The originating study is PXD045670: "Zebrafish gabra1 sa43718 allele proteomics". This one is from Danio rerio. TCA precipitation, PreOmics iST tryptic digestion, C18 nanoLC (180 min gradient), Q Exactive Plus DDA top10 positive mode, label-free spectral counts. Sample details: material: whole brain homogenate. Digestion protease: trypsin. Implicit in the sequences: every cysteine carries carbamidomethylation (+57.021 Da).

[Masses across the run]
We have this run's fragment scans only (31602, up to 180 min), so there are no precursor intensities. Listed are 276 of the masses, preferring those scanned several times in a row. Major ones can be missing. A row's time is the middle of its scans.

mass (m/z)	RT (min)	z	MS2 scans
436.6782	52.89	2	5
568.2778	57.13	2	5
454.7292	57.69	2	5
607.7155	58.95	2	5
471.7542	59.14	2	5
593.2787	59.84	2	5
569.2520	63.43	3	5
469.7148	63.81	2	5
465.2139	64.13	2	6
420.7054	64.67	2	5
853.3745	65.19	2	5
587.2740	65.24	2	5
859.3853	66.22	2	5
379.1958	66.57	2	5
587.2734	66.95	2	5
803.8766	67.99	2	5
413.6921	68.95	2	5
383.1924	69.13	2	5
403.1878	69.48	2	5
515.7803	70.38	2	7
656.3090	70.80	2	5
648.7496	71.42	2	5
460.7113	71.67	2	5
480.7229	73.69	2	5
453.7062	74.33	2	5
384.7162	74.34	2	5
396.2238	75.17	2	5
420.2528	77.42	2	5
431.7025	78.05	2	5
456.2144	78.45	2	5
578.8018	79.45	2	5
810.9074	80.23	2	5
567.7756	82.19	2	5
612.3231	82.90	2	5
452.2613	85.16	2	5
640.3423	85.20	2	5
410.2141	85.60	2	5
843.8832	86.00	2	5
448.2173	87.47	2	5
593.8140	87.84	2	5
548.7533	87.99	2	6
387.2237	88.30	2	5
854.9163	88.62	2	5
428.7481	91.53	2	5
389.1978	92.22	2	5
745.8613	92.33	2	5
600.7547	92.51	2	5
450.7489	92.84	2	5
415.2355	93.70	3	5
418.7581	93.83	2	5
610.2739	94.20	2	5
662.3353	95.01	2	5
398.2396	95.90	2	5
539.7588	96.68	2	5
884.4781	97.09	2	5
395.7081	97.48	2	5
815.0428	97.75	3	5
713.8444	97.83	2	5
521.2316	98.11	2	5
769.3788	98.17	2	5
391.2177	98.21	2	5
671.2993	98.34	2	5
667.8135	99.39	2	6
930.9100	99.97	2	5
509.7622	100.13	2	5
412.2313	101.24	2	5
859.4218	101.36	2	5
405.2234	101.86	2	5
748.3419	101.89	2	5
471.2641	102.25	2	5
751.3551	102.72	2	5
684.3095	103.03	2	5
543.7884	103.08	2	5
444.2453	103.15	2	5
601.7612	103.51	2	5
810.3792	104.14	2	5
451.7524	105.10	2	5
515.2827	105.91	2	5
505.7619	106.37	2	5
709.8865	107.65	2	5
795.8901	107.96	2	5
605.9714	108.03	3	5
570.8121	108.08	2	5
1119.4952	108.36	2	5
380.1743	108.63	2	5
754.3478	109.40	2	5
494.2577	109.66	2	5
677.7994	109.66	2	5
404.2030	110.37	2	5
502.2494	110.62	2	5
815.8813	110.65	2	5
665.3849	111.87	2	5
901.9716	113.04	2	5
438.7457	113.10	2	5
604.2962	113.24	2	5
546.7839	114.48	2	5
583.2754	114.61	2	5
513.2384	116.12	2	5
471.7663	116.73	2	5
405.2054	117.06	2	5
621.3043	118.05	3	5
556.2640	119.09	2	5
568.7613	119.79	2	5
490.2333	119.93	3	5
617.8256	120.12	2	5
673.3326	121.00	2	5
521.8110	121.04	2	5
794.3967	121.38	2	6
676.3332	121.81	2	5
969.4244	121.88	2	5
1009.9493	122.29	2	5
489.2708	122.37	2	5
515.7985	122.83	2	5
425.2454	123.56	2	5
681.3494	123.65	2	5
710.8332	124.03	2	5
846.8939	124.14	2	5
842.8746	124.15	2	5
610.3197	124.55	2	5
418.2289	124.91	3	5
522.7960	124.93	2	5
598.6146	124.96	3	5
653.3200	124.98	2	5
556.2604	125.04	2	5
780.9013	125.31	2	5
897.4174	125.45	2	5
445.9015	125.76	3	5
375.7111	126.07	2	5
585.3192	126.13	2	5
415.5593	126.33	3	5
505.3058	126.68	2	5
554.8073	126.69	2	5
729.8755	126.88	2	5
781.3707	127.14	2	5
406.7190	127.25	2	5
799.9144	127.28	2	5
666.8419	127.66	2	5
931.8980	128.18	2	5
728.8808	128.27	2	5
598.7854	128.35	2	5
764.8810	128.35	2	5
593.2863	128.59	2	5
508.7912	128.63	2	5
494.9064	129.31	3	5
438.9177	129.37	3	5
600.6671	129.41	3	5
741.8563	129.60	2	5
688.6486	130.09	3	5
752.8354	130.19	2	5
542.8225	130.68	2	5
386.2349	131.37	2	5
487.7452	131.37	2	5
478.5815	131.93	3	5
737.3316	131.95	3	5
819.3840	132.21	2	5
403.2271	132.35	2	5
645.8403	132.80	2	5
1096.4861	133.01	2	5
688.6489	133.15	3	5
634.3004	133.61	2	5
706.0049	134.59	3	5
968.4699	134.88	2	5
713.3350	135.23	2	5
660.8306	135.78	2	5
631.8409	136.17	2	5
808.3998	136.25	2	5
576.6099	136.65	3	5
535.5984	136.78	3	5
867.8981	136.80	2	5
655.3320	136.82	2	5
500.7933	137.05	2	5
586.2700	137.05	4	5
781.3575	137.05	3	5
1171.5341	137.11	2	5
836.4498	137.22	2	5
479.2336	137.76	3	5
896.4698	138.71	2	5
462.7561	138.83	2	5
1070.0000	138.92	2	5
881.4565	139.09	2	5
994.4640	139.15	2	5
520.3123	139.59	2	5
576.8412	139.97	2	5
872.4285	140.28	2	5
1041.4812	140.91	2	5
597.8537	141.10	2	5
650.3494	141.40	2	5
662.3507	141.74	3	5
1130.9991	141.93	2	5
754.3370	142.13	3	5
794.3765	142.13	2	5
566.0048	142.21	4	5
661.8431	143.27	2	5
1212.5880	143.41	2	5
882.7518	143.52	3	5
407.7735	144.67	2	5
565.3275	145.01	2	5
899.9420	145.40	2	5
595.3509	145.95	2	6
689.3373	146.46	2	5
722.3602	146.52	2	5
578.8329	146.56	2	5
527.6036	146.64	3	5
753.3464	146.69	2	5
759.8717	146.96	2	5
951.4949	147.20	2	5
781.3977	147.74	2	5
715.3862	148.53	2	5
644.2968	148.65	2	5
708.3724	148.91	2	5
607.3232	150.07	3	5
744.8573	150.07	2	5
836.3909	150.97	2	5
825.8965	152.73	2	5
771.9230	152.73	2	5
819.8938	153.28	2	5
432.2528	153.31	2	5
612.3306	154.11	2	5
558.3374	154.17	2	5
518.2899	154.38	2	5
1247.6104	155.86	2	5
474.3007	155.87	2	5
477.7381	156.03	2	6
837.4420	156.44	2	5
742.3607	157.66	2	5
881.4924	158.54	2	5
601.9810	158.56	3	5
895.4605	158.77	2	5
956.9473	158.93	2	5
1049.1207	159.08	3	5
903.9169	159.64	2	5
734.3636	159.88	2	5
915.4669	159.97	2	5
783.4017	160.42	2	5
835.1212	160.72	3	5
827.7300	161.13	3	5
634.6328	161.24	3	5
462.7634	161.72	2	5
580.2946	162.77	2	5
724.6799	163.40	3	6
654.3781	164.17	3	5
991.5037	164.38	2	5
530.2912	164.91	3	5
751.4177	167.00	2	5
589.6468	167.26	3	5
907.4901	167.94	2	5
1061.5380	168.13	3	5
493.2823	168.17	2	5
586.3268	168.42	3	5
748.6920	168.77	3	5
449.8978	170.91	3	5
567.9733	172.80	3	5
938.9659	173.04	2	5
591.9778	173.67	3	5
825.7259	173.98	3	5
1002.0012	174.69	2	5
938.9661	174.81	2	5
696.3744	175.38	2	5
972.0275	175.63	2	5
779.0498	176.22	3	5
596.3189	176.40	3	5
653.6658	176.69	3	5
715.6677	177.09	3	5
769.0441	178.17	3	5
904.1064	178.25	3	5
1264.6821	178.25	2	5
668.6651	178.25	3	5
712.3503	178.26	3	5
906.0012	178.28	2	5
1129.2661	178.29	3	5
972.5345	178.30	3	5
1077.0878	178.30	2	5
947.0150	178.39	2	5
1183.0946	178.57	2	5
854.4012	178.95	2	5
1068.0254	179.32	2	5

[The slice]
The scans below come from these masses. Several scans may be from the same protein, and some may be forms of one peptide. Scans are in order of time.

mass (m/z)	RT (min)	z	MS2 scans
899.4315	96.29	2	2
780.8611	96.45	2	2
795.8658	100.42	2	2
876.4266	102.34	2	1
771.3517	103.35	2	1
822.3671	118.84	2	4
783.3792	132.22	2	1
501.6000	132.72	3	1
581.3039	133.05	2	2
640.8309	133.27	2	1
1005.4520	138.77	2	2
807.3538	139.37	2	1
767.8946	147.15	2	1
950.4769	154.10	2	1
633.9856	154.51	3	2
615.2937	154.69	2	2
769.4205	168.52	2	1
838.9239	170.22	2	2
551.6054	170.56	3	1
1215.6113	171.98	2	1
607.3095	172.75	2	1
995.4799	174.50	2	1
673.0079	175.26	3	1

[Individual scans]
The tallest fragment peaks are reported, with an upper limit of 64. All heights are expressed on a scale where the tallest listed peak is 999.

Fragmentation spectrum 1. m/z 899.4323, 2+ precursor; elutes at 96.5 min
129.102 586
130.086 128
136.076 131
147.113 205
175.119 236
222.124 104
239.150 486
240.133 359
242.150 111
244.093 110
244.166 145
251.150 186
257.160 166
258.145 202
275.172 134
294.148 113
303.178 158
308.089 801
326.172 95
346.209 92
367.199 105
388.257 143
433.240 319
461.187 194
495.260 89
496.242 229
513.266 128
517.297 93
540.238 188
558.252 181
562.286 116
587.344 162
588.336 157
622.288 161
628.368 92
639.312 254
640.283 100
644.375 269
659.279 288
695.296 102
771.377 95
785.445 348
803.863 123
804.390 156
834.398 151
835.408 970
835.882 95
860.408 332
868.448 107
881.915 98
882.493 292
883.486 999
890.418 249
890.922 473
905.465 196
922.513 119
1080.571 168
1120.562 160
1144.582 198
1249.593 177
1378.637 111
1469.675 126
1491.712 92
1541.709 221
Ions assigned: 147.113 [y1 +K]; 275.172 [y2 +Q]; 346.209 [y3 +A]; 433.240 [y4 +S]; 562.286 [y5 +E]; 905.465 [y8 +TEL]; 1120.562 [y10 +SQ]; 1249.593 [y11 +E]; 1378.637 [y12 +E]; 1541.709 [y13 +Y]; 835.408 [y14++ +K]; 257.160 [b2 +QK]; 129.102 [y1-H2O]; 130.086 [y1-NH3]; 258.145 [y2-NH3]; 239.150 [b2-H2O]; 240.133 [b2-NH3]; 890.418 [precursor-H2O++]; 890.922 [precursor-NH3++]; 136.076 [Y immonium]
Top hit: QKYEESQTELESAQK 0.99
Source protein: a variant or close relative of Myosin, heavy polypeptide 1.1, skeletal muscle (myhz1.1, B8A568)

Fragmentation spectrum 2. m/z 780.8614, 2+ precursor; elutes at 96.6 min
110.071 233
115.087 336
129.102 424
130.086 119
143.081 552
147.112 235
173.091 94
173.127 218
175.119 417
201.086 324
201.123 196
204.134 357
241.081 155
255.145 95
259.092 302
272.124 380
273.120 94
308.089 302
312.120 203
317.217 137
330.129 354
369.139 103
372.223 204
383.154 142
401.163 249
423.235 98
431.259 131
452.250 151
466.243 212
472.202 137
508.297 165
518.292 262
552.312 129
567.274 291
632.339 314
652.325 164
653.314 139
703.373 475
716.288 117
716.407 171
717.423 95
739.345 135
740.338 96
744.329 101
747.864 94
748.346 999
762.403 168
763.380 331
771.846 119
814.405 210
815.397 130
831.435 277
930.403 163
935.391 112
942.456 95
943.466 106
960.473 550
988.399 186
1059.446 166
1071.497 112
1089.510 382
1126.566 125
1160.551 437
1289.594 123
Ions assigned: 147.112 [y1 +K]; 204.134 [y2 +G]; 317.217 [y3 +L]; 431.259 [y4 +N]; 518.292 [y5 +S]; 632.339 [y6 +N]; 703.373 [y7 +A]; 831.435 [y8 +Q]; 960.473 [y9 +E]; 1089.510 [y10 +E]; 1160.551 [y11 +A]; 1289.594 [y12 +E]; 143.081 [b2 +AA]; 272.124 [b3 +E]; 401.163 [b4 +E]; 472.202 [b5 +A]; 129.102 [y1-H2O]; 130.086 [y1-NH3]; 814.405 [y8-NH3]; 942.456 [y9-H2O]; 1071.497 [y10-H2O]; 383.154 [b4-H2O]; 115.087 [a2]; 771.846 [precursor-H2O++]; 173.091 [internal-AE-CO]; 201.086 [internal-AE]; 241.081 [internal-EE-H2O]; 259.092 [internal-EE]; 273.120 [internal-ANS]; 312.120 [internal-AEE-H2O]; 330.129 [internal-AEE]; 943.466 [y9-H2O isotope]
Top hit: AAEEAEEQANSNLGK 0.99
Source protein: a variant or close relative of Myosin, heavy polypeptide 1.1, skeletal muscle (myhz1.1, B8A568)

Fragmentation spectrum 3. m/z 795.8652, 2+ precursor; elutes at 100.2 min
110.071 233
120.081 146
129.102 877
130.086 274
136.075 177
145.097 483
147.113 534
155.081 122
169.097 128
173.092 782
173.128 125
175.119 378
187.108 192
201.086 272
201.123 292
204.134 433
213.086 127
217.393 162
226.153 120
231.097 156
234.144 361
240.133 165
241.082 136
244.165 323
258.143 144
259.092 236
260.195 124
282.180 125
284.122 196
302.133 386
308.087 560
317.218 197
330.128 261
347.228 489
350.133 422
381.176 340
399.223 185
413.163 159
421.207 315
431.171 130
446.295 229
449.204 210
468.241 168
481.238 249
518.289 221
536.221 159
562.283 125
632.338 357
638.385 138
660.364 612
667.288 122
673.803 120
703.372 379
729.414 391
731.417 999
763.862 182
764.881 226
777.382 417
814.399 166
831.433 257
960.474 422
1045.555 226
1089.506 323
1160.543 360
Ions assigned: 147.113 [y1 +K]; 204.134 [y2 +G]; 317.218 [y3 +L]; 518.289 [y5 +SN]; 632.338 [y6 +N]; 703.372 [y7 +A]; 831.433 [y8 +Q]; 960.474 [y9 +E]; 1089.506 [y10 +E]; 1160.543 [y11 +A]; 173.092 [b2 +TA]; 302.133 [b3 +E]; 431.171 [b4 +E]; 129.102 [y1-H2O]; 130.086 [y1-NH3]; 187.108 [y2-NH3]; 814.399 [y8-NH3]; 155.081 [b2-H2O]; 284.122 [b3-H2O]; 413.163 [b4-H2O]; 145.097 [a2]; 330.128 [internal-AEE]
Top hit: TAEEAEEQANSNLGK 0.99
Source protein: a variant or close relative of Myosin, heavy polypeptide 1.1, skeletal muscle (myhz1.1, B8A568)

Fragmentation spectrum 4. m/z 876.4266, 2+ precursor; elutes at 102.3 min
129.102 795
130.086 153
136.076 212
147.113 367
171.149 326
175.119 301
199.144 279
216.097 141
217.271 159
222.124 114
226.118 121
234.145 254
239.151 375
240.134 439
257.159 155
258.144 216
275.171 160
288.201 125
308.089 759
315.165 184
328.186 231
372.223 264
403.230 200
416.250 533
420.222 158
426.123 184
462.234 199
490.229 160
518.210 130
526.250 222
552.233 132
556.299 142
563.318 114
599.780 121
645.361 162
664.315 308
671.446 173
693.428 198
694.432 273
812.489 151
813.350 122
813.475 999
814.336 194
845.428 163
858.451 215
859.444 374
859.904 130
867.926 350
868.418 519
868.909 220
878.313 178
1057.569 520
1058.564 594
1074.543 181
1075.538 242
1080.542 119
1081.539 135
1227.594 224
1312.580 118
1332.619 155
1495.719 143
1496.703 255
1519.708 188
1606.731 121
Ions assigned: 147.113 [y1 +K]; 275.171 [y2 +Q]; 403.230 [y4 +GA]; 645.361 [y6 +LE]; 845.428 [y8 +AE]; 1074.543 [y10 +TQ]; 1332.619 [y12 +EE]; 1495.719 [y13 +Y]; 257.159 [b2 +QK]; 420.222 [b3 +Y]; 129.102 [y1-H2O]; 130.086 [y1-NH3]; 258.144 [y2-NH3]; 1606.731 [y14-NH3]; 239.151 [b2-H2O]; 240.134 [b2-NH3]; 867.926 [precursor-NH3++]; 136.076 [Y immonium]; 1075.538 [y10 isotope]
Top hit: QKYEETQAELEGAQK 0.99
Source protein: a variant or close relative of Myosin, heavy polypeptide 1.1, skeletal muscle (myhz1.1, B8A568)
Probable second peptide in the scan: VVEIDSGRQQDYESK, 2+, precursor 876.93. Ions: 199.144 [b2]; 234.145 [y2]; 328.186 [b3]; 526.250 [y4]; 556.299 [b5]; 1227.594 [b11]; 1312.580 [y11]; 1519.708 [b13]

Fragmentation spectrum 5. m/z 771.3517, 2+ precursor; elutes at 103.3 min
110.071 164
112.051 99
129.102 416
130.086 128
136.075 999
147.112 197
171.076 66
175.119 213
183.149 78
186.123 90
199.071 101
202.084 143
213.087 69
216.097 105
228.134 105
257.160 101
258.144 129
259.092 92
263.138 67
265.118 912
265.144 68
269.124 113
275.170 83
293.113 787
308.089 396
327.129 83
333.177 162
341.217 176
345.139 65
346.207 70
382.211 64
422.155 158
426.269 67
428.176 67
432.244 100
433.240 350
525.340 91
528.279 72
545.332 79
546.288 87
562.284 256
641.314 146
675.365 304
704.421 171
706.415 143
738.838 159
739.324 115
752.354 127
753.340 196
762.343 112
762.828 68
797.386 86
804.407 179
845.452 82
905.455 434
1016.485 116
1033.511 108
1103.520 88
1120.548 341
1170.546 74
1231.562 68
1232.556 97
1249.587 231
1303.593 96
Relative to scan 1, the neutral mass is about 256.16 Da lighter. Shared peaks include scan 1's y1, y2, y3, y4, y5, y8, y10 and y11.
Ions assigned: 147.112 [y1 +K]; 275.170 [y2 +Q]; 346.207 [y3 +A]; 433.240 [y4 +S]; 562.284 [y5 +E]; 675.365 [y6 +L]; 804.407 [y7 +E]; 905.455 [y8 +T]; 1033.511 [y9 +Q]; 1120.548 [y10 +S]; 1249.587 [y11 +E]; 293.113 [b2 +YE]; 422.155 [b3 +E]; 129.102 [y1-H2O]; 130.086 [y1-NH3]; 257.160 [y2-H2O]; 258.144 [y2-NH3]; 1016.485 [y9-NH3]; 1103.520 [y10-NH3]; 1232.556 [y11-NH3]; 265.118 [a2]; 762.343 [precursor-H2O++]; 216.097 [internal-SQ]; 259.092 [internal-EE]; 327.129 [internal-ESQ-H2O]; 345.139 [internal-ESQ]; 136.075 [Y immonium]
Top hit: YEESQTELESAQK 0.99
Source protein: a variant or close relative of Myosin, heavy polypeptide 1.1, skeletal muscle (myhz1.1, B8A568)

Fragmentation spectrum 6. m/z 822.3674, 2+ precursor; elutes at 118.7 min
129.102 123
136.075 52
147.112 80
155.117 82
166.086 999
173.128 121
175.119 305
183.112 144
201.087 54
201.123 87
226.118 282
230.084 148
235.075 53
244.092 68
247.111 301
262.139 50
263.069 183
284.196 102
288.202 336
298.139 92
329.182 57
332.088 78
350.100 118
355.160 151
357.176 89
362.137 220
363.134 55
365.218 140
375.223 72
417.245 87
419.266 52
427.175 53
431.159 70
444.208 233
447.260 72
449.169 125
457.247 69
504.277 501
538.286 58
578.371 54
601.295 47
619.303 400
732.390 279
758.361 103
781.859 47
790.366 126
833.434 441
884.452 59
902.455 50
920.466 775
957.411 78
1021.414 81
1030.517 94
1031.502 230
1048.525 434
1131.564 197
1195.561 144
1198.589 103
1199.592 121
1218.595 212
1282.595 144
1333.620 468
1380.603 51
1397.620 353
Ions assigned: 175.119 [y1 +R]; 288.202 [y2 +I]; 417.245 [y3 +E]; 504.277 [y4 +S]; 619.303 [y5 +D]; 732.390 [y6 +L]; 833.434 [y7 +T]; 920.466 [y8 +S]; 1048.525 [y9 +Q]; 1195.561 [y10 +M[+15.9949]]; 1282.595 [y11 +S]; 1397.620 [y12 +D]; 247.111 [b2 +VM[+15.9949]]; 362.137 [b3 +D]; 449.169 [b4 +S]; 601.295 [y5-H2O]; 902.455 [y8-H2O]; 1030.517 [y9-H2O]; 1031.502 [y9-NH3]; 1131.564 [y10-CH4SO]; 1218.595 [y11-CH4SO]; 1333.620 [y12-CH4SO]; 1380.603 [y12-NH3]; 183.112 [b2-CH4SO]; 298.139 [b3-CH4SO]; 431.159 [b4-H2O]; 790.366 [precursor-CH4SO++]; 235.075 [internal-SM[+15.9949]]; 263.069 [internal-M[+15.9949]D]; 332.088 [internal-M[+15.9949]DS-H2O]; 350.100 [internal-M[+15.9949]DS]; 363.134 [internal-SM[+15.9949]Q]
Top hit: VM[+15.9949]DSM[+15.9949]QSTLDSEIR 0.99
Source protein: a variant or close relative of Myosin, heavy polypeptide 1.1, skeletal muscle (myhz1.1, B8A568)

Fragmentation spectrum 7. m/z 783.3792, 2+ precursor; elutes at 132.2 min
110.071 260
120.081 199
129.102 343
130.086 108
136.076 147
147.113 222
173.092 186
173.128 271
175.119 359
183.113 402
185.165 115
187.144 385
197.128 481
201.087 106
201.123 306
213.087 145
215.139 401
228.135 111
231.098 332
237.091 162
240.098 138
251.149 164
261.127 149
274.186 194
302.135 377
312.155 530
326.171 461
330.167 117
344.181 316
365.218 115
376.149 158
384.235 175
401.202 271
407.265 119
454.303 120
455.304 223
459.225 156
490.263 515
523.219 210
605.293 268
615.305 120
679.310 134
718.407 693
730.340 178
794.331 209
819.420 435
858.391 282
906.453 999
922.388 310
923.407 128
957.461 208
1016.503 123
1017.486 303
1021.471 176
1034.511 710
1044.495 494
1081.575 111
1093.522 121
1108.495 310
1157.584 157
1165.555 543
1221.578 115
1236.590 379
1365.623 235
Ions assigned: 175.119 [y1 +R]; 274.186 [y2 +V]; 490.263 [y4 +SE]; 605.293 [y5 +D]; 819.420 [y7 +TL]; 906.453 [y8 +S]; 1034.511 [y9 +Q]; 1165.555 [y10 +M]; 1236.590 [y11 +A]; 1365.623 [y12 +E]; 201.123 [b2 +VT]; 330.167 [b3 +E]; 401.202 [b4 +A]; 1016.503 [y9-H2O]; 1017.486 [y9-NH3]; 183.113 [b2-H2O]; 312.155 [b3-H2O]; 173.128 [a2]; 173.092 [internal-EA-CO]; 201.087 [internal-EA]; 213.087 [internal-TE-H2O]; 231.098 [internal-TE]; 302.135 [internal-TEA]
Top hit: VTEAMQSTLDSEVR 0.99
Source protein: a variant or close relative of Myosin, heavy polypeptide 1.1, skeletal muscle (myhz1.1, B8A568)
Probable second peptide in the scan: LTELSVQDEEVM[+15.9949]R, 2+, precursor 782.88. Ions: 215.139 [b2]; 344.181 [b3]; 679.310 [y5]; 794.331 [y6]; 922.388 [y7]; 1108.495 [y9]; 1221.578 [y10]

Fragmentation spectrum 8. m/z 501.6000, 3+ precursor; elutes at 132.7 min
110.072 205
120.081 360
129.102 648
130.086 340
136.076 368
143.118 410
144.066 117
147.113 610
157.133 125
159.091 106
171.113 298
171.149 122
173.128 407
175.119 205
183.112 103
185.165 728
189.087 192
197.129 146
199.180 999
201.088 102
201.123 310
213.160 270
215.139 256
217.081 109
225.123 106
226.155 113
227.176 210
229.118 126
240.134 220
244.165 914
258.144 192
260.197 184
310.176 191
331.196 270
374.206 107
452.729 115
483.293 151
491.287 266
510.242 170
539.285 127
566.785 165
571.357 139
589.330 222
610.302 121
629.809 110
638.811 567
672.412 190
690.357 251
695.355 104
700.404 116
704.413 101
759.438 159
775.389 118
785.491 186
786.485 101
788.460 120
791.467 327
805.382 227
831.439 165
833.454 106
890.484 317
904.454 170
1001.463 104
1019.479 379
Ions assigned: 147.113 [y1 +K]; 310.176 [y2 +Y]; 539.285 [y4 +TQ]; 904.454 [y7 +IDH]; 452.729 [y7++]; 1019.479 [y8 +D]; 510.242 [y8++]; 566.785 [y9++ +L]; 610.302 [y10++ +S]; 638.811 [y11++ +G]; 695.355 [y12++ +L]; 227.176 [b2 +LL]; 129.102 [y1-H2O]; 130.086 [y1-NH3]; 1001.463 [y8-H2O]; 629.809 [y11-H2O++]; 199.180 [a2]; 240.134 [internal-LGS-H2O]; 258.144 [internal-LGS]; 110.072 [H immonium]; 136.076 [Y immonium]
Top hit: LLGSLDIDHTQYK 0.99
Source protein: a variant or close relative of Myosin, heavy polypeptide 1.1, skeletal muscle (myhz1.1, B8A568)

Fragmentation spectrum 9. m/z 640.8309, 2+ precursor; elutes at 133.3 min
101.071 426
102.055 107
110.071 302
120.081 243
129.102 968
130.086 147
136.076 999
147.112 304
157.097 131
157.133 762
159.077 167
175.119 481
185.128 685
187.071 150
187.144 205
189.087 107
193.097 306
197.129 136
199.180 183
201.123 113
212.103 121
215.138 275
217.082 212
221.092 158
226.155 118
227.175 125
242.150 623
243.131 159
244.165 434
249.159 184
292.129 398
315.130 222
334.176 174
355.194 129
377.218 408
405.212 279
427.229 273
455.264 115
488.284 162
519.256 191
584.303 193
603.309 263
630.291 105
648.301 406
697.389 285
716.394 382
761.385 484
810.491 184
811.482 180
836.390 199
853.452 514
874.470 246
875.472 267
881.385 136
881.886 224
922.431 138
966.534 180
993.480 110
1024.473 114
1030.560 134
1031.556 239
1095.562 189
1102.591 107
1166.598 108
Ions assigned: 175.119 [y1 +R]; 488.284 [y4 +EAI]; 603.309 [y5 +D]; 716.394 [y6 +L]; 853.452 [y7 +H]; 427.229 [y7++]; 966.534 [y8 +L]; 187.071 [b2 +DA]; 315.130 [b3 +Q]; 922.431 [b8]; 159.077 [a2]; 101.071 [Q immonium]; 102.055 [E immonium]; 110.071 [H immonium]
Top hit: DAQLHLDEAIR 0.50; or DAQLHLDEALR 0.50
Mass alone cannot separate the I and L versions.
Source protein: a variant or close relative of Myosin, heavy polypeptide 1.1, skeletal muscle (myhz1.1, B8A568)

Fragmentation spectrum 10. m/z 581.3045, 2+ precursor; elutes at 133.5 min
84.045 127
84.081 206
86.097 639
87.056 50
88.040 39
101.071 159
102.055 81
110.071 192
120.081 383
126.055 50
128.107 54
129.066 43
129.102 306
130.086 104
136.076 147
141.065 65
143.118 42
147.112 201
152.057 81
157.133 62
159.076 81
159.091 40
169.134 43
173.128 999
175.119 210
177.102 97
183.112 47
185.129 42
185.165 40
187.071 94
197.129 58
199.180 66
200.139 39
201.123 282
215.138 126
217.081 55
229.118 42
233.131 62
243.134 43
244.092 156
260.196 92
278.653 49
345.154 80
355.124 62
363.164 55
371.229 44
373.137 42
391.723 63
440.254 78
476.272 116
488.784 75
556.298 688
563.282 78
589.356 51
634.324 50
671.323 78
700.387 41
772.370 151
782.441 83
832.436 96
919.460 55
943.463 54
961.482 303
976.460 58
Ions assigned: 147.112 [y1 +K]; 260.196 [y2 +I]; 476.272 [y4 +SE]; 589.356 [y5 +L]; 832.436 [y7 +DQ]; 961.482 [y8 +E]; 201.123 [b2 +TV]; 129.102 [y1-H2O]; 130.086 [y1-NH3]; 371.229 [y3-H2O]; 700.387 [y6-NH3]; 943.463 [y8-H2O]; 183.112 [b2-H2O]; 173.128 [a2]; 355.124 [internal-EDQ-H2O]; 373.137 [internal-EDQ]; 84.045 [E-H2O immonium]; 84.081 [K-NH3 immonium]; 86.097 [L/I immonium]; 88.040 [D immonium]; 101.071 [Q immonium]; 102.055 [E immonium]
Top hit: TVEDQLSEIK 0.99
Source protein: a variant or close relative of Myosin, heavy polypeptide 1.1, skeletal muscle (myhz1.1, B8A568)
Probable second peptide in the scan: ADGFTDPFHR, 2+, precursor 581.77. Ions: 175.119 [y1]; 187.071 [b2]; 244.092 [b3]; 556.298 [y4]; 671.323 [y5]; 772.370 [y6]; 976.460 [y8]

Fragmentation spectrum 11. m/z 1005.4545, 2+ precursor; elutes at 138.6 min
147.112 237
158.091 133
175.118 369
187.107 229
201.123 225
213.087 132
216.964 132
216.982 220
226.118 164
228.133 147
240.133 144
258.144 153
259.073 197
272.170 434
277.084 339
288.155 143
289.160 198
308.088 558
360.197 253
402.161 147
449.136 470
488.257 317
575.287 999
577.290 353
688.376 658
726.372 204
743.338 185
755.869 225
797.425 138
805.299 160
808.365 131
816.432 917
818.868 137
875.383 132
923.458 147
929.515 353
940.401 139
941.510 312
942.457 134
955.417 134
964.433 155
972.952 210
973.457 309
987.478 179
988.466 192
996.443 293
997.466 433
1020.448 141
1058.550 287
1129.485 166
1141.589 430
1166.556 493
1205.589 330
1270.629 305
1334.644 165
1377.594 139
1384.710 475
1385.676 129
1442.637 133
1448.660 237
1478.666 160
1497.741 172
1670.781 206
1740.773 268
Ions assigned: 175.118 [y1 +R]; 289.160 [y2 +N]; 360.197 [y3 +A]; 488.257 [y4 +Q]; 575.287 [y5 +S]; 688.376 [y6 +L]; 816.432 [y7 +Q]; 929.515 [y8 +I]; 1058.550 [y9 +E]; 1205.589 [y10 +M[+15.9949]]; 1334.644 [y11 +E]; 1448.660 [y12 +N]; 277.084 [b2 +M[+15.9949]E]; 449.136 [b4 +GD]; 805.299 [b7 +LNE]; 158.091 [y1-NH3]; 1141.589 [y10-CH4SO]; 1270.629 [y11-CH4SO]; 213.087 [b2-CH4SO]; 259.073 [b2-H2O]; 996.443 [precursor-H2O++]
Top hit: M[+15.9949]EGDLNEM[+15.9949]EIQLSQANR 0.90
Source protein: a variant or close relative of Myosin, heavy polypeptide 1.1, skeletal muscle (myhz1.1, B8A568)

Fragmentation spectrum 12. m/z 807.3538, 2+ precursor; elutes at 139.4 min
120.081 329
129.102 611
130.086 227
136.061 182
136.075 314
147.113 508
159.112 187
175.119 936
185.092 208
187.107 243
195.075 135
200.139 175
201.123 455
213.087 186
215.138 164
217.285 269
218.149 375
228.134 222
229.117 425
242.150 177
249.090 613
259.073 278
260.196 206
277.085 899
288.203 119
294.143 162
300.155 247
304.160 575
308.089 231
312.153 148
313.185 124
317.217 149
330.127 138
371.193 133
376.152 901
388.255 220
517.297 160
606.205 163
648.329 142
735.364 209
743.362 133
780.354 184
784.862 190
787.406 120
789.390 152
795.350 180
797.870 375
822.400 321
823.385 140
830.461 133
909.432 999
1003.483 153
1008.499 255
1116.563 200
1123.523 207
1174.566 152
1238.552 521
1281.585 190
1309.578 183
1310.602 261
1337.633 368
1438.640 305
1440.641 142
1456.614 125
Ions assigned: 147.113 [y1 +K]; 218.149 [y2 +A]; 317.217 [y3 +V]; 388.255 [y4 +A]; 517.297 [y5 +E]; 735.364 [y7 +SM]; 822.400 [y8 +S]; 909.432 [y9 +S]; 1008.499 [y10 +V]; 1123.523 [y11 +D]; 1238.552 [y12 +D]; 1337.633 [y13 +V]; 277.085 [b2 +M[+15.9949]E]; 376.152 [b3 +V]; 606.205 [b5 +DD]; 129.102 [y1-H2O]; 130.086 [y1-NH3]; 200.139 [y2-H2O]; 201.123 [y2-NH3]; 213.087 [b2-CH4SO]; 259.073 [b2-H2O]; 312.153 [b3-CH4SO]; 249.090 [a2]; 159.112 [internal-VS-CO]; 187.107 [internal-VS]; 229.117 [internal-EV]; 242.150 [internal-AVA]; 300.155 [internal-EAV]; 330.127 [internal-VDD]; 371.193 [internal-EAVA]
Top hit: M[+15.9949]EVDDVSSSMEAVAK 0.99
Source protein: a variant or close relative of Myosin, heavy polypeptide 1.1, skeletal muscle (myhz1.1, B8A568)

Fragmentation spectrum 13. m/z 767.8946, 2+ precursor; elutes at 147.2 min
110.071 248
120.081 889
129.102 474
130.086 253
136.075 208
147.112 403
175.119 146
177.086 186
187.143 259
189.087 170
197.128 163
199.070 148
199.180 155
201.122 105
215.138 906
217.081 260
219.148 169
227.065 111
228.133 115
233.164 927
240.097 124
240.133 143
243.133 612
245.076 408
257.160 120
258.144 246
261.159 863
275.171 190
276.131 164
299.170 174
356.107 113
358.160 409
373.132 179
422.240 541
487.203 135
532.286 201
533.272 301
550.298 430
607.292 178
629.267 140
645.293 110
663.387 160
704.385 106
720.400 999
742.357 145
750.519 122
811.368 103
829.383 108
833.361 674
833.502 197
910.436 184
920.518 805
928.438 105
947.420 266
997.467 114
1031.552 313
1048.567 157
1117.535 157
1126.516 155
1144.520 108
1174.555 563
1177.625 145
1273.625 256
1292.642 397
Ions assigned: 147.112 [y1 +K]; 275.171 [y2 +Q]; 422.240 [y3 +F]; 550.298 [y4 +Q]; 663.387 [y5 +I]; 720.400 [y6 +G]; 920.518 [y8 +SL]; 1048.567 [y9 +Q]; 1177.625 [y10 +E]; 1292.642 [y11 +D]; 243.133 [b2 +IE]; 358.160 [b3 +D]; 487.203 [b4 +E]; 129.102 [y1-H2O]; 130.086 [y1-NH3]; 257.160 [y2-H2O]; 258.144 [y2-NH3]; 532.286 [y4-H2O]; 533.272 [y4-NH3]; 1031.552 [y9-NH3]; 215.138 [a2]; 201.122 [internal-SL]; 217.081 [internal-ED-CO]; 227.065 [internal-ED-H2O]; 245.076 [internal-ED]; 276.131 [internal-QF]; 299.170 [internal-GIQ]; 373.132 [internal-DEQ]; 120.081 [F immonium]
Top hit: IEDEQSLGIQFQK 0.99
Source protein: a variant or close relative of Myosin, heavy polypeptide 1.1, skeletal muscle (myhz1.1, B8A568)
Probable second peptide in the scan: IFVGGLNPETTEEK, 2+, precursor 767.39. Ions: 261.159 [b2]; 607.292 [y5]; 1117.535 [y10]; 1174.555 [y11]; 1273.625 [y12]

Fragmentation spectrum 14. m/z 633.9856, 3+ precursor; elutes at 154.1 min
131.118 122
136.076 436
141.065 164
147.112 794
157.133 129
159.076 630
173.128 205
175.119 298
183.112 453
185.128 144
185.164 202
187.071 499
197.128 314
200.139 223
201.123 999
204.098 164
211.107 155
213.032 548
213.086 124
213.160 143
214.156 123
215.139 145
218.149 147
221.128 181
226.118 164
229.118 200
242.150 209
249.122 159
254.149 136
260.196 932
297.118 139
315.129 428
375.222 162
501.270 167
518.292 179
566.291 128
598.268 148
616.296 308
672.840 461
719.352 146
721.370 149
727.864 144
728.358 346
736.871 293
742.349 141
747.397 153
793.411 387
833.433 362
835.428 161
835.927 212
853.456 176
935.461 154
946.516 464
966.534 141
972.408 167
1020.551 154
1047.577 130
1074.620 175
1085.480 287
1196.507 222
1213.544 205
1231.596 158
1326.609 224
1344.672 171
Ions assigned: 147.112 [y1 +K]; 260.196 [y2 +L]; 375.222 [y3 +D]; 501.270 [y9++]; 1231.596 [y11 +DD]; 616.296 [y11++]; 1344.672 [y12 +L]; 672.840 [y12++]; 736.871 [y13++ +Q]; 793.411 [y14++ +L]; 187.071 [b2 +DA]; 315.129 [b3 +Q]; 727.864 [y13-H2O++]; 728.358 [y13-NH3++]; 297.118 [b3-H2O]; 159.076 [a2]
Top hit: DAQLQLDDALRGNDDLK 0.99
Source protein: a variant or close relative of Myosin, heavy polypeptide 1.1, skeletal muscle (myhz1.1, B8A568)
Probable second peptide in the scan: EVDLDDHKLSLDELTR, 3+, precursor 633.32. Ions: 175.119 [y1]; 229.118 [b2]; 518.292 [y4]; 833.433 [y7]; 946.516 [y8]; 1074.620 [y9]

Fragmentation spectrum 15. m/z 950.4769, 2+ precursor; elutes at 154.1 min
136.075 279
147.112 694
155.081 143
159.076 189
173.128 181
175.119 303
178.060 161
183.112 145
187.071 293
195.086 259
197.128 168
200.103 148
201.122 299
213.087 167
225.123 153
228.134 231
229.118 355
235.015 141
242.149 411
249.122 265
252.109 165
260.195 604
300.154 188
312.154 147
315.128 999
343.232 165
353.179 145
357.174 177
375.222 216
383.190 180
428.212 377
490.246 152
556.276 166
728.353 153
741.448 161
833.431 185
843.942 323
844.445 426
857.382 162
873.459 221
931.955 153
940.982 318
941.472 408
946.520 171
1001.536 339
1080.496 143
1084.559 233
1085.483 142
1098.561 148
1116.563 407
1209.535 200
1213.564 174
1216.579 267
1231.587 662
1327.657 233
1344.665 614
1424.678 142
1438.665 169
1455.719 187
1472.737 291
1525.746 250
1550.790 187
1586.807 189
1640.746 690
The same neutral mass as scan 14, in a different charge state and at about the same time. Shared peaks include that scan's b2, b3, y1, y2, y3, y11 and y12.
Ions assigned: 147.112 [y1 +K]; 260.195 [y2 +L]; 375.222 [y3 +D]; 490.246 [y4 +D]; 1001.536 [y9]; 1116.563 [y10 +D]; 1231.587 [y11 +D]; 1344.665 [y12 +L]; 1472.737 [y13 +Q]; 187.071 [b2 +DA]; 315.128 [b3 +Q]; 428.212 [b4 +L]; 556.276 [b5 +Q]; 1640.746 [b15]; 1098.561 [y10-H2O]; 1213.564 [y11-H2O]; 1327.657 [y12-NH3]; 1455.719 [y13-NH3]; 728.353 [y13-NH3++]; 159.076 [a2]; 941.472 [precursor-H2O++]; 200.103 [internal-AQ]; 201.122 [internal-LD-CO]; 229.118 [internal-LD]; 242.149 [internal-QL]; 300.154 [internal-DAL]; 357.174 [internal-QLD]
Top hit: DAQLQLDDALRGNDDLK 0.99
Source protein: a variant or close relative of Myosin, heavy polypeptide 1.1, skeletal muscle (myhz1.1, B8A568)

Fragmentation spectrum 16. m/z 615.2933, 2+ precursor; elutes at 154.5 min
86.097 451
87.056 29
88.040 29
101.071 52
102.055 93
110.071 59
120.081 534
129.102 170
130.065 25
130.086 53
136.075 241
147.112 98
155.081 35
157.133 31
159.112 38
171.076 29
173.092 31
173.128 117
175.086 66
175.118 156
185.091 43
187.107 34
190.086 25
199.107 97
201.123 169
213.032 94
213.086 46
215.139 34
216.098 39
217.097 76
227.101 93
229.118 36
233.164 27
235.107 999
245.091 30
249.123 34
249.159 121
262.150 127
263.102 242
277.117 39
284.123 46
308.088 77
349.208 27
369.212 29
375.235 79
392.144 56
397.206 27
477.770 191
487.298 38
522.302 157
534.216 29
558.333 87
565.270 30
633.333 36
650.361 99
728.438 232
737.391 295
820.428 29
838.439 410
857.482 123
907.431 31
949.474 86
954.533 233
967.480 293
Ions assigned: 175.118 [y1 +R]; 262.150 [y2 +S]; 375.235 [y3 +L]; 522.302 [y4 +F]; 650.361 [y5 +Q]; 737.391 [y6 +S]; 838.439 [y7 +T]; 967.480 [y8 +E]; 263.102 [b2 +DF]; 392.144 [b3 +E]; 633.333 [y5-NH3]; 820.428 [y7-H2O]; 949.474 [y8-H2O]; 245.091 [b2-H2O]; 88.040 [a1]; 235.107 [a2]; 173.128 [internal-LS-CO]; 201.123 [internal-LS]; 216.098 [internal-SQ]; 249.123 [internal-FE-CO]; 277.117 [internal-FE]; 86.097 [L/I immonium]; 101.071 [Q immonium]; 102.055 [E immonium]; 120.081 [F immonium]
Top hit: DFETSQFLSR 0.99
Source protein: a variant or close relative of Myosin, heavy polypeptide 1.1, skeletal muscle (myhz1.1, B8A568)
Probable second peptide in the scan: LYPEGLAQLAR, 2+, precursor 615.85. Ions: 487.298 [y4]; 558.333 [y5]; 728.438 [y7]; 857.482 [y8]; 954.533 [y9]

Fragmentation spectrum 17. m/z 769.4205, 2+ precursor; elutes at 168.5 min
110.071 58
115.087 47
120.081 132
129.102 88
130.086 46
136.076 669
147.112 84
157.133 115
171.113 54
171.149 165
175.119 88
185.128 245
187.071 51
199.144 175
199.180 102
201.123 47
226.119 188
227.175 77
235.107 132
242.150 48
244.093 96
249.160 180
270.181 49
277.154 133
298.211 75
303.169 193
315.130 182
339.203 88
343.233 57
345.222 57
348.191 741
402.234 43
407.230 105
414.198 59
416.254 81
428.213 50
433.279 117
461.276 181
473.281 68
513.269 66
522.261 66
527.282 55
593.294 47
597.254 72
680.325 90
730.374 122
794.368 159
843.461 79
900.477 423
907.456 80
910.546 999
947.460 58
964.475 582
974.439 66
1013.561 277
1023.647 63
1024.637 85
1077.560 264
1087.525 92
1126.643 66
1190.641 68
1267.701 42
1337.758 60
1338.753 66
Ions assigned: 147.112 [y1 +K]; 407.230 [y3 +M[+15.9949]L]; 522.261 [y4 +D]; 593.294 [y5 +A]; 680.325 [y6 +S]; 794.368 [y7 +N]; 907.456 [y8 +L]; 964.475 [y9 +G]; 1077.560 [y10 +L]; 1190.641 [y11 +L]; 185.128 [b2 +IA]; 348.191 [b3 +Y]; 461.276 [b4 +L]; 129.102 [y1-H2O]; 130.086 [y1-NH3]; 343.233 [y3-CH4SO]; 730.374 [y7-CH4SO]; 843.461 [y8-CH4SO]; 900.477 [y9-CH4SO]; 1013.561 [y10-CH4SO]; 1126.643 [y11-CH4SO]; 157.133 [a2]; 433.279 [a4]; 136.076 [Y immonium]
Top hit: IAYLLGLNSADM[+15.9949]LK 0.99
Source protein: a variant or close relative of Myosin, heavy polypeptide 1.1, skeletal muscle (myhz1.1, B8A568)
Probable second peptide in the scan: VVADQIPQLVQGLR, 2+, precursor 768.45. Ions: 175.119 [y1]; 199.144 [b2]; 270.181 [b3]; 345.222 [y3]; 473.281 [y4]; 513.269 [b5]; 910.546 [y8]; 1337.758 [y12]

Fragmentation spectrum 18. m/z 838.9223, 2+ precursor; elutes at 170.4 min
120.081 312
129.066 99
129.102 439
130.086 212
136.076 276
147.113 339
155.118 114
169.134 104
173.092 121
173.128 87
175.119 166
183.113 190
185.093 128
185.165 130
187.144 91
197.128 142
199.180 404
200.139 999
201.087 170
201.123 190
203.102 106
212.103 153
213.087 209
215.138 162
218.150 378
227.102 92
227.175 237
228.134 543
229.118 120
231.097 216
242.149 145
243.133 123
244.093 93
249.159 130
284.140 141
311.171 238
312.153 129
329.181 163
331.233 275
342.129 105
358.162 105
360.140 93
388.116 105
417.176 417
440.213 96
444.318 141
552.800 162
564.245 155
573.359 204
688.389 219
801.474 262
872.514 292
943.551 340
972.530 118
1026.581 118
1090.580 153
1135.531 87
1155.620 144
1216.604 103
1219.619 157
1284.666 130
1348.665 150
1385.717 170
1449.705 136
Ions assigned: 147.113 [y1 +K]; 218.150 [y2 +A]; 331.233 [y3 +I]; 444.318 [y4 +I]; 573.359 [y5 +E]; 688.389 [y6 +D]; 801.474 [y7 +L]; 872.514 [y8 +A]; 943.551 [y9 +A]; 1090.580 [y10 +M[+15.9949]]; 1219.619 [y11 +E]; 1348.665 [y12 +E]; 1449.705 [y13 +T]; 228.134 [b2 +NL]; 329.181 [b3 +T]; 129.102 [y1-H2O]; 130.086 [y1-NH3]; 201.123 [y2-NH3]; 1026.581 [y10-CH4SO]; 1155.620 [y11-CH4SO]; 1284.666 [y12-CH4SO]; 1385.717 [y13-CH4SO]; 311.171 [b3-H2O]; 312.153 [b3-NH3]; 440.213 [b4-H2O]; 200.139 [a2]; 187.144 [internal-LT-CO]; 197.128 [internal-LT-H2O]; 199.180 [internal-II-CO]; 203.102 [internal-TE-CO]; 213.087 [internal-TE-H2O]; 215.138 [internal-LT]; 227.175 [internal-II]; 229.118 [internal-LD]; 231.097 [internal-TE]; 243.133 [internal-EI]; 342.129 [internal-TEE-H2O]; 358.162 [internal-LDE]; 360.140 [internal-TEE]
Top hit: NLTEEM[+15.9949]AALDEIIAK 0.99
Source protein: a variant or close relative of Myosin, heavy polypeptide 1.1, skeletal muscle (myhz1.1, B8A568)

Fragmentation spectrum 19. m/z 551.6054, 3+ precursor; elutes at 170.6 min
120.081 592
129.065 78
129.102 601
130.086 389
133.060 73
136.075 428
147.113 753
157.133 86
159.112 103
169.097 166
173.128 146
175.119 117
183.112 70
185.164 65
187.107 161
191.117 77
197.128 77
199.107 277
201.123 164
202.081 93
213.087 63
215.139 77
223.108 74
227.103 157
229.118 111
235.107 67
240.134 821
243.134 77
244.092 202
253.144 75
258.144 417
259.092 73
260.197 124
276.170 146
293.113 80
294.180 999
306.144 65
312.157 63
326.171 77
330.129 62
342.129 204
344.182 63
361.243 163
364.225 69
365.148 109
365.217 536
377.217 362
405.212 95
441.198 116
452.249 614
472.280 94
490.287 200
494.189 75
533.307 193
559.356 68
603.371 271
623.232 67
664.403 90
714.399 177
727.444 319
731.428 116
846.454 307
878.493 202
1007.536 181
Ions assigned: 147.113 [y1 +K]; 260.197 [y2 +L]; 361.243 [y3 +T]; 490.287 [y4 +E]; 603.371 [y5 +L]; 731.428 [y6 +Q]; 846.454 [y7 +D]; 202.081 [b2 +NS]; 365.148 [b3 +Y]; 494.189 [b4 +E]; 623.232 [b5 +E]; 129.102 [y1-H2O]; 130.086 [y1-NH3]; 472.280 [y4-H2O]; 714.399 [y6-NH3]; 326.171 [internal-LET-H2O]; 330.129 [internal-EEA]; 344.182 [internal-LET]; 136.075 [Y immonium]
Top hit: NSYEEALDQLETLK 0.50; or NSYEEALDQLETIK 0.50
Mass alone cannot separate the I and L versions.
Source protein: a variant or close relative of Myosin, heavy polypeptide 1.1, skeletal muscle (myhz1.1, B8A568)

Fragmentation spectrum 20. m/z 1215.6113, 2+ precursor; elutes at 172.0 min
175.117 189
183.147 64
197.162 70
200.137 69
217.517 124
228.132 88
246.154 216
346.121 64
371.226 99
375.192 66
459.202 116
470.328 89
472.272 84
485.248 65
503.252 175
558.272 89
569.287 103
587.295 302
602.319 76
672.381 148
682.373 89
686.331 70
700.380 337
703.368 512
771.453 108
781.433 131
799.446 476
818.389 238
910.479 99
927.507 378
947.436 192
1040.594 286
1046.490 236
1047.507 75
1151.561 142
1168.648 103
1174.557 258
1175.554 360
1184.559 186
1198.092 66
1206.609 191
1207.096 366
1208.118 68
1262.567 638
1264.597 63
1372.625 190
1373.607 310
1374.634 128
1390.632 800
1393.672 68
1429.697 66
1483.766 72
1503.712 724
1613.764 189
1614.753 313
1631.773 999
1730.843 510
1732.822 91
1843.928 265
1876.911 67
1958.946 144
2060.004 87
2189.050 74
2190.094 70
Ions assigned: 175.117 [y1 +R]; 246.154 [y2 +A]; 375.192 [y3 +E]; 503.252 [y4 +Q]; 602.319 [y5 +V]; 703.368 [y6 +T]; 818.389 [y7 +D]; 947.436 [y8 +E]; 1046.490 [y9 +V]; 1175.554 [y10 +E]; 1262.567 [y11 +S]; 1390.632 [y12 +Q]; 1503.712 [y13 +I]; 1631.773 [y14 +Q]; 1730.843 [y15 +V]; 1843.928 [y16 +L]; 1958.946 [y17 +D]; 2060.004 [y18 +T]; 2189.050 [y19 +E]; 1151.561 [y20++ +L]; 371.226 [b3 +KLE]; 472.272 [b4 +T]; 587.295 [b5 +D]; 700.380 [b6 +L]; 799.446 [b7 +V]; 927.507 [b8 +Q]; 1040.594 [b9 +I]; 1168.648 [b10 +Q]; 485.248 [y4-H2O]; 686.331 [y6-NH3]; 1372.625 [y12-H2O]; 1373.607 [y12-NH3]; 1613.764 [y14-H2O]; 1614.753 [y14-NH3]; 569.287 [b5-H2O]; 682.373 [b6-H2O]; 781.433 [b7-H2O]; 910.479 [b8-NH3]; 672.381 [a6]; 771.453 [a7]; 1206.609 [precursor-H2O++]; 1207.096 [precursor-NH3++]; 200.137 [internal-VQ-CO]; 228.132 [internal-VQ]; 346.121 [internal-ETD]; 459.202 [internal-LETD]
Top hit: KLETDLVQIQSEVEDTVQEAR 0.90
Source protein: a variant or close relative of Myosin, heavy polypeptide 1.1, skeletal muscle (myhz1.1, B8A568)

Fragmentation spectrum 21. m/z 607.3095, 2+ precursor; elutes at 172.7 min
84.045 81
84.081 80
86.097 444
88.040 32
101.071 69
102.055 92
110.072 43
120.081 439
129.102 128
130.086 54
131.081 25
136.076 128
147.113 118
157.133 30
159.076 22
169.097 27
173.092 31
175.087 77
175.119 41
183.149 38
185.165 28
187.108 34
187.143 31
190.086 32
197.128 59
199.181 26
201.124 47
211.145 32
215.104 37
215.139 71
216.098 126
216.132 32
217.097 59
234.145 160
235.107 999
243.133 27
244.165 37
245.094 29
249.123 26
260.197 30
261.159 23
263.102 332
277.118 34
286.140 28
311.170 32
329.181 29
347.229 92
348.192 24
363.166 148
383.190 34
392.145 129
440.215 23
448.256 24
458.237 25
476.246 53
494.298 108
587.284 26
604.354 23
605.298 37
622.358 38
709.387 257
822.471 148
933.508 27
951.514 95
Ions assigned: 147.113 [y1 +K]; 234.145 [y2 +S]; 347.229 [y3 +L]; 494.298 [y4 +F]; 622.358 [y5 +Q]; 709.387 [y6 +S]; 822.471 [y7 +I]; 951.514 [y8 +E]; 263.102 [b2 +DF]; 392.145 [b3 +E]; 129.102 [y1-H2O]; 130.086 [y1-NH3]; 216.132 [y2-H2O]; 933.508 [y8-H2O]; 245.094 [b2-H2O]; 88.040 [a1]; 235.107 [a2]; 201.124 [internal-IS]; 215.139 [internal-EI-CO]; 216.098 [internal-SQ]; 243.133 [internal-EI]; 249.123 [internal-FE-CO]; 261.159 [internal-FL]; 277.118 [internal-FE]; 311.170 [internal-ISQ-H2O]; 329.181 [internal-ISQ]; 348.192 [internal-FLS]; 363.166 [internal-SQF]; 476.246 [internal-ISQF]; 84.045 [E-H2O immonium]; 84.081 [K-NH3 immonium]; 86.097 [L/I immonium]; 101.071 [Q immonium]; 102.055 [E immonium]; 120.081 [F immonium]
Top hit: DFEISQFLSK 0.99
Source protein: a variant or close relative of Myosin, heavy polypeptide 1.1, skeletal muscle (myhz1.1, B8A568)

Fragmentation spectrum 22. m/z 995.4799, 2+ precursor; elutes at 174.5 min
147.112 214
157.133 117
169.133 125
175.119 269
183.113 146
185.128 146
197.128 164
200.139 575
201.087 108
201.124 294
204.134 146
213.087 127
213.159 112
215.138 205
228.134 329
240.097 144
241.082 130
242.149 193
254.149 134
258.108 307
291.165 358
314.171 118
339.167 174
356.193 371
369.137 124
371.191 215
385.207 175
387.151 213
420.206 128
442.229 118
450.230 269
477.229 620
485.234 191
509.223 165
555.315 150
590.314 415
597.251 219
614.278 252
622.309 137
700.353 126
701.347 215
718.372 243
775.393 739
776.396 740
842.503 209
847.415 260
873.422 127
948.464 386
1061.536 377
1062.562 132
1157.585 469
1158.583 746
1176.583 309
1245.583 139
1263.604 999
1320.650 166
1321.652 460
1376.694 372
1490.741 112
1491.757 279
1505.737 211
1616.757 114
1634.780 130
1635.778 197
Ions assigned: 147.112 [y1 +K]; 204.134 [y2 +G]; 291.165 [y3 +S]; 420.206 [y4 +E]; 477.229 [y5 +G]; 590.314 [y6 +L]; 718.372 [y7 +Q]; 847.415 [y8 +E]; 948.464 [y9 +T]; 1061.536 [y10 +L]; 1176.583 [y11 +D]; 1263.604 [y12 +S]; 1376.694 [y13 +I]; 1505.737 [y14 +E]; 1634.780 [y15 +E]; 228.134 [b2 +NL]; 356.193 [b3 +Q]; 485.234 [b4 +E]; 614.278 [b5 +E]; 700.353 [y7-H2O]; 701.347 [y7-NH3]; 1245.583 [y12-H2O]; 1616.757 [y15-H2O]; 339.167 [b3-NH3]; 597.251 [b5-NH3]; 200.139 [a2]; 183.113 [internal-IS-H2O]; 197.128 [internal-LT-H2O]; 201.124 [internal-IS]; 215.138 [internal-LT]; 240.097 [internal-QE-H2O]; 242.149 [internal-LQ]; 258.108 [internal-QE]; 369.137 [internal-QEE-H2O]; 371.191 [internal-LQE]; 387.151 [internal-QEE]; 1635.778 [y15 isotope]
Top hit: NLQEEISDLTEQLGESGK 0.90
Source protein: a variant or close relative of Myosin, heavy polypeptide 1.1, skeletal muscle (myhz1.1, B8A568)

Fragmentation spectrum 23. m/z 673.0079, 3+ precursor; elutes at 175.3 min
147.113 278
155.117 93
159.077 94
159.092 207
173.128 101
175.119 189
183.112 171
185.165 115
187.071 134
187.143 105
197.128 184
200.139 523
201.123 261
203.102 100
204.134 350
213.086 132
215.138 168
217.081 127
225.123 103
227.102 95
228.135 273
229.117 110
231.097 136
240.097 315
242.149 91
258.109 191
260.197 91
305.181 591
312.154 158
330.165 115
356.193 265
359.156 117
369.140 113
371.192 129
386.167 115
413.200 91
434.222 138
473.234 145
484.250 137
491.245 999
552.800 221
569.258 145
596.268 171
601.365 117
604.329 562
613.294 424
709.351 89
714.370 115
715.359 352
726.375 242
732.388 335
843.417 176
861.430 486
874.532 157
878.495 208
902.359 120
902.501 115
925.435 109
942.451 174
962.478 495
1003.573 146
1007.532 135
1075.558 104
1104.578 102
Ions assigned: 147.113 [y1 +K]; 204.134 [y2 +G]; 305.181 [y3 +T]; 434.222 [y4 +E]; 491.245 [y5 +G]; 604.329 [y6 +L]; 732.388 [y7 +Q]; 861.430 [y8 +E]; 962.478 [y9 +T]; 1075.558 [y10 +L]; 228.135 [b2 +NL]; 356.193 [b3 +Q]; 484.250 [b4 +Q]; 613.294 [b5 +E]; 726.375 [b6 +I]; 942.451 [b8 +TD]; 473.234 [y5-H2O]; 714.370 [y7-H2O]; 715.359 [y7-NH3]; 843.417 [y8-H2O]; 596.268 [b5-NH3]; 709.351 [b6-NH3]; 200.139 [a2]; 159.077 [internal-TG]; 187.071 [internal-GE]; 187.143 [internal-IT-CO]; 197.128 [internal-IT-H2O]; 201.123 [internal-DL-CO]; 203.102 [internal-TE-CO]; 213.086 [internal-TE-H2O]; 215.138 [internal-IT]; 217.081 [internal-TD]; 229.117 [internal-DL]; 231.097 [internal-TE]; 240.097 [internal-QE-H2O]; 242.149 [internal-LQ]; 258.109 [internal-QE]; 312.154 [internal-ITD-H2O]; 330.165 [internal-ITD]; 359.156 [internal-TEQ]; 371.192 [internal-QEI]; 386.167 [internal-QQE]
Top hit: NLQQEITDLTEQLGETGK 0.99
Source protein: a variant or close relative of Myosin, heavy polypeptide 1.1, skeletal muscle (myhz1.1, B8A568)

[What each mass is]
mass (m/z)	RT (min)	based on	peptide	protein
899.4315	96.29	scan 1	QKYEESQTELESAQK	a variant or close relative of myhz1.1
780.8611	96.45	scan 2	AAEEAEEQANSNLGK	a variant or close relative of myhz1.1
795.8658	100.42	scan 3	TAEEAEEQANSNLGK	a variant or close relative of myhz1.1
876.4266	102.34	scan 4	QKYEETQAELEGAQK	a variant or close relative of myhz1.1
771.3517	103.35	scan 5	YEESQTELESAQK	a variant or close relative of myhz1.1
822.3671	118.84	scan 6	VM[+15.9949]DSM[+15.9949]QSTLDSEIR	a variant or close relative of myhz1.1
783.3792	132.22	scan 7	VTEAMQSTLDSEVR	a variant or close relative of myhz1.1
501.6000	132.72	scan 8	LLGSLDIDHTQYK	a variant or close relative of myhz1.1
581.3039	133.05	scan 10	TVEDQLSEIK	a variant or close relative of myhz1.1
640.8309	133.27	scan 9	DAQLHLDEAIR (I or L uncertain)	a variant or close relative of myhz1.1
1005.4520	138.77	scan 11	M[+15.9949]EGDLNEM[+15.9949]EIQLSQANR	a variant or close relative of myhz1.1
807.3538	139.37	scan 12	M[+15.9949]EVDDVSSSMEAVAK	a variant or close relative of myhz1.1
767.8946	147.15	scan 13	IEDEQSLGIQFQK	a variant or close relative of myhz1.1
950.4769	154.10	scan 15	DAQLQLDDALRGNDDLK	a variant or close relative of myhz1.1
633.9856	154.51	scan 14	DAQLQLDDALRGNDDLK	a variant or close relative of myhz1.1
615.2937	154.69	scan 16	DFETSQFLSR	a variant or close relative of myhz1.1
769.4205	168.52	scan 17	IAYLLGLNSADM[+15.9949]LK	a variant or close relative of myhz1.1
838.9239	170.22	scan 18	NLTEEM[+15.9949]AALDEIIAK	a variant or close relative of myhz1.1
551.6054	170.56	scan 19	NSYEEALDQLETLK (I or L uncertain)	a variant or close relative of myhz1.1
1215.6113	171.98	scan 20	KLETDLVQIQSEVEDTVQEAR	a variant or close relative of myhz1.1
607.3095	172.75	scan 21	DFEISQFLSK	a variant or close relative of myhz1.1
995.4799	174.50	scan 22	NLQEEISDLTEQLGESGK	a variant or close relative of myhz1.1
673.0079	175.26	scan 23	NLQQEITDLTEQLGETGK	a variant or close relative of myhz1.1

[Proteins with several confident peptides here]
- Scans 1, 2, 3, 4, 5, 6, 7, 8, 9, 10, 11, 12, 13, 14, 15, 16, 17, 18, 19, 20, 21, 22 and 23: 22 peptides of Myosin, heavy polypeptide 1.1, skeletal muscle (myhz1.1, B8A568) or of its close relatives.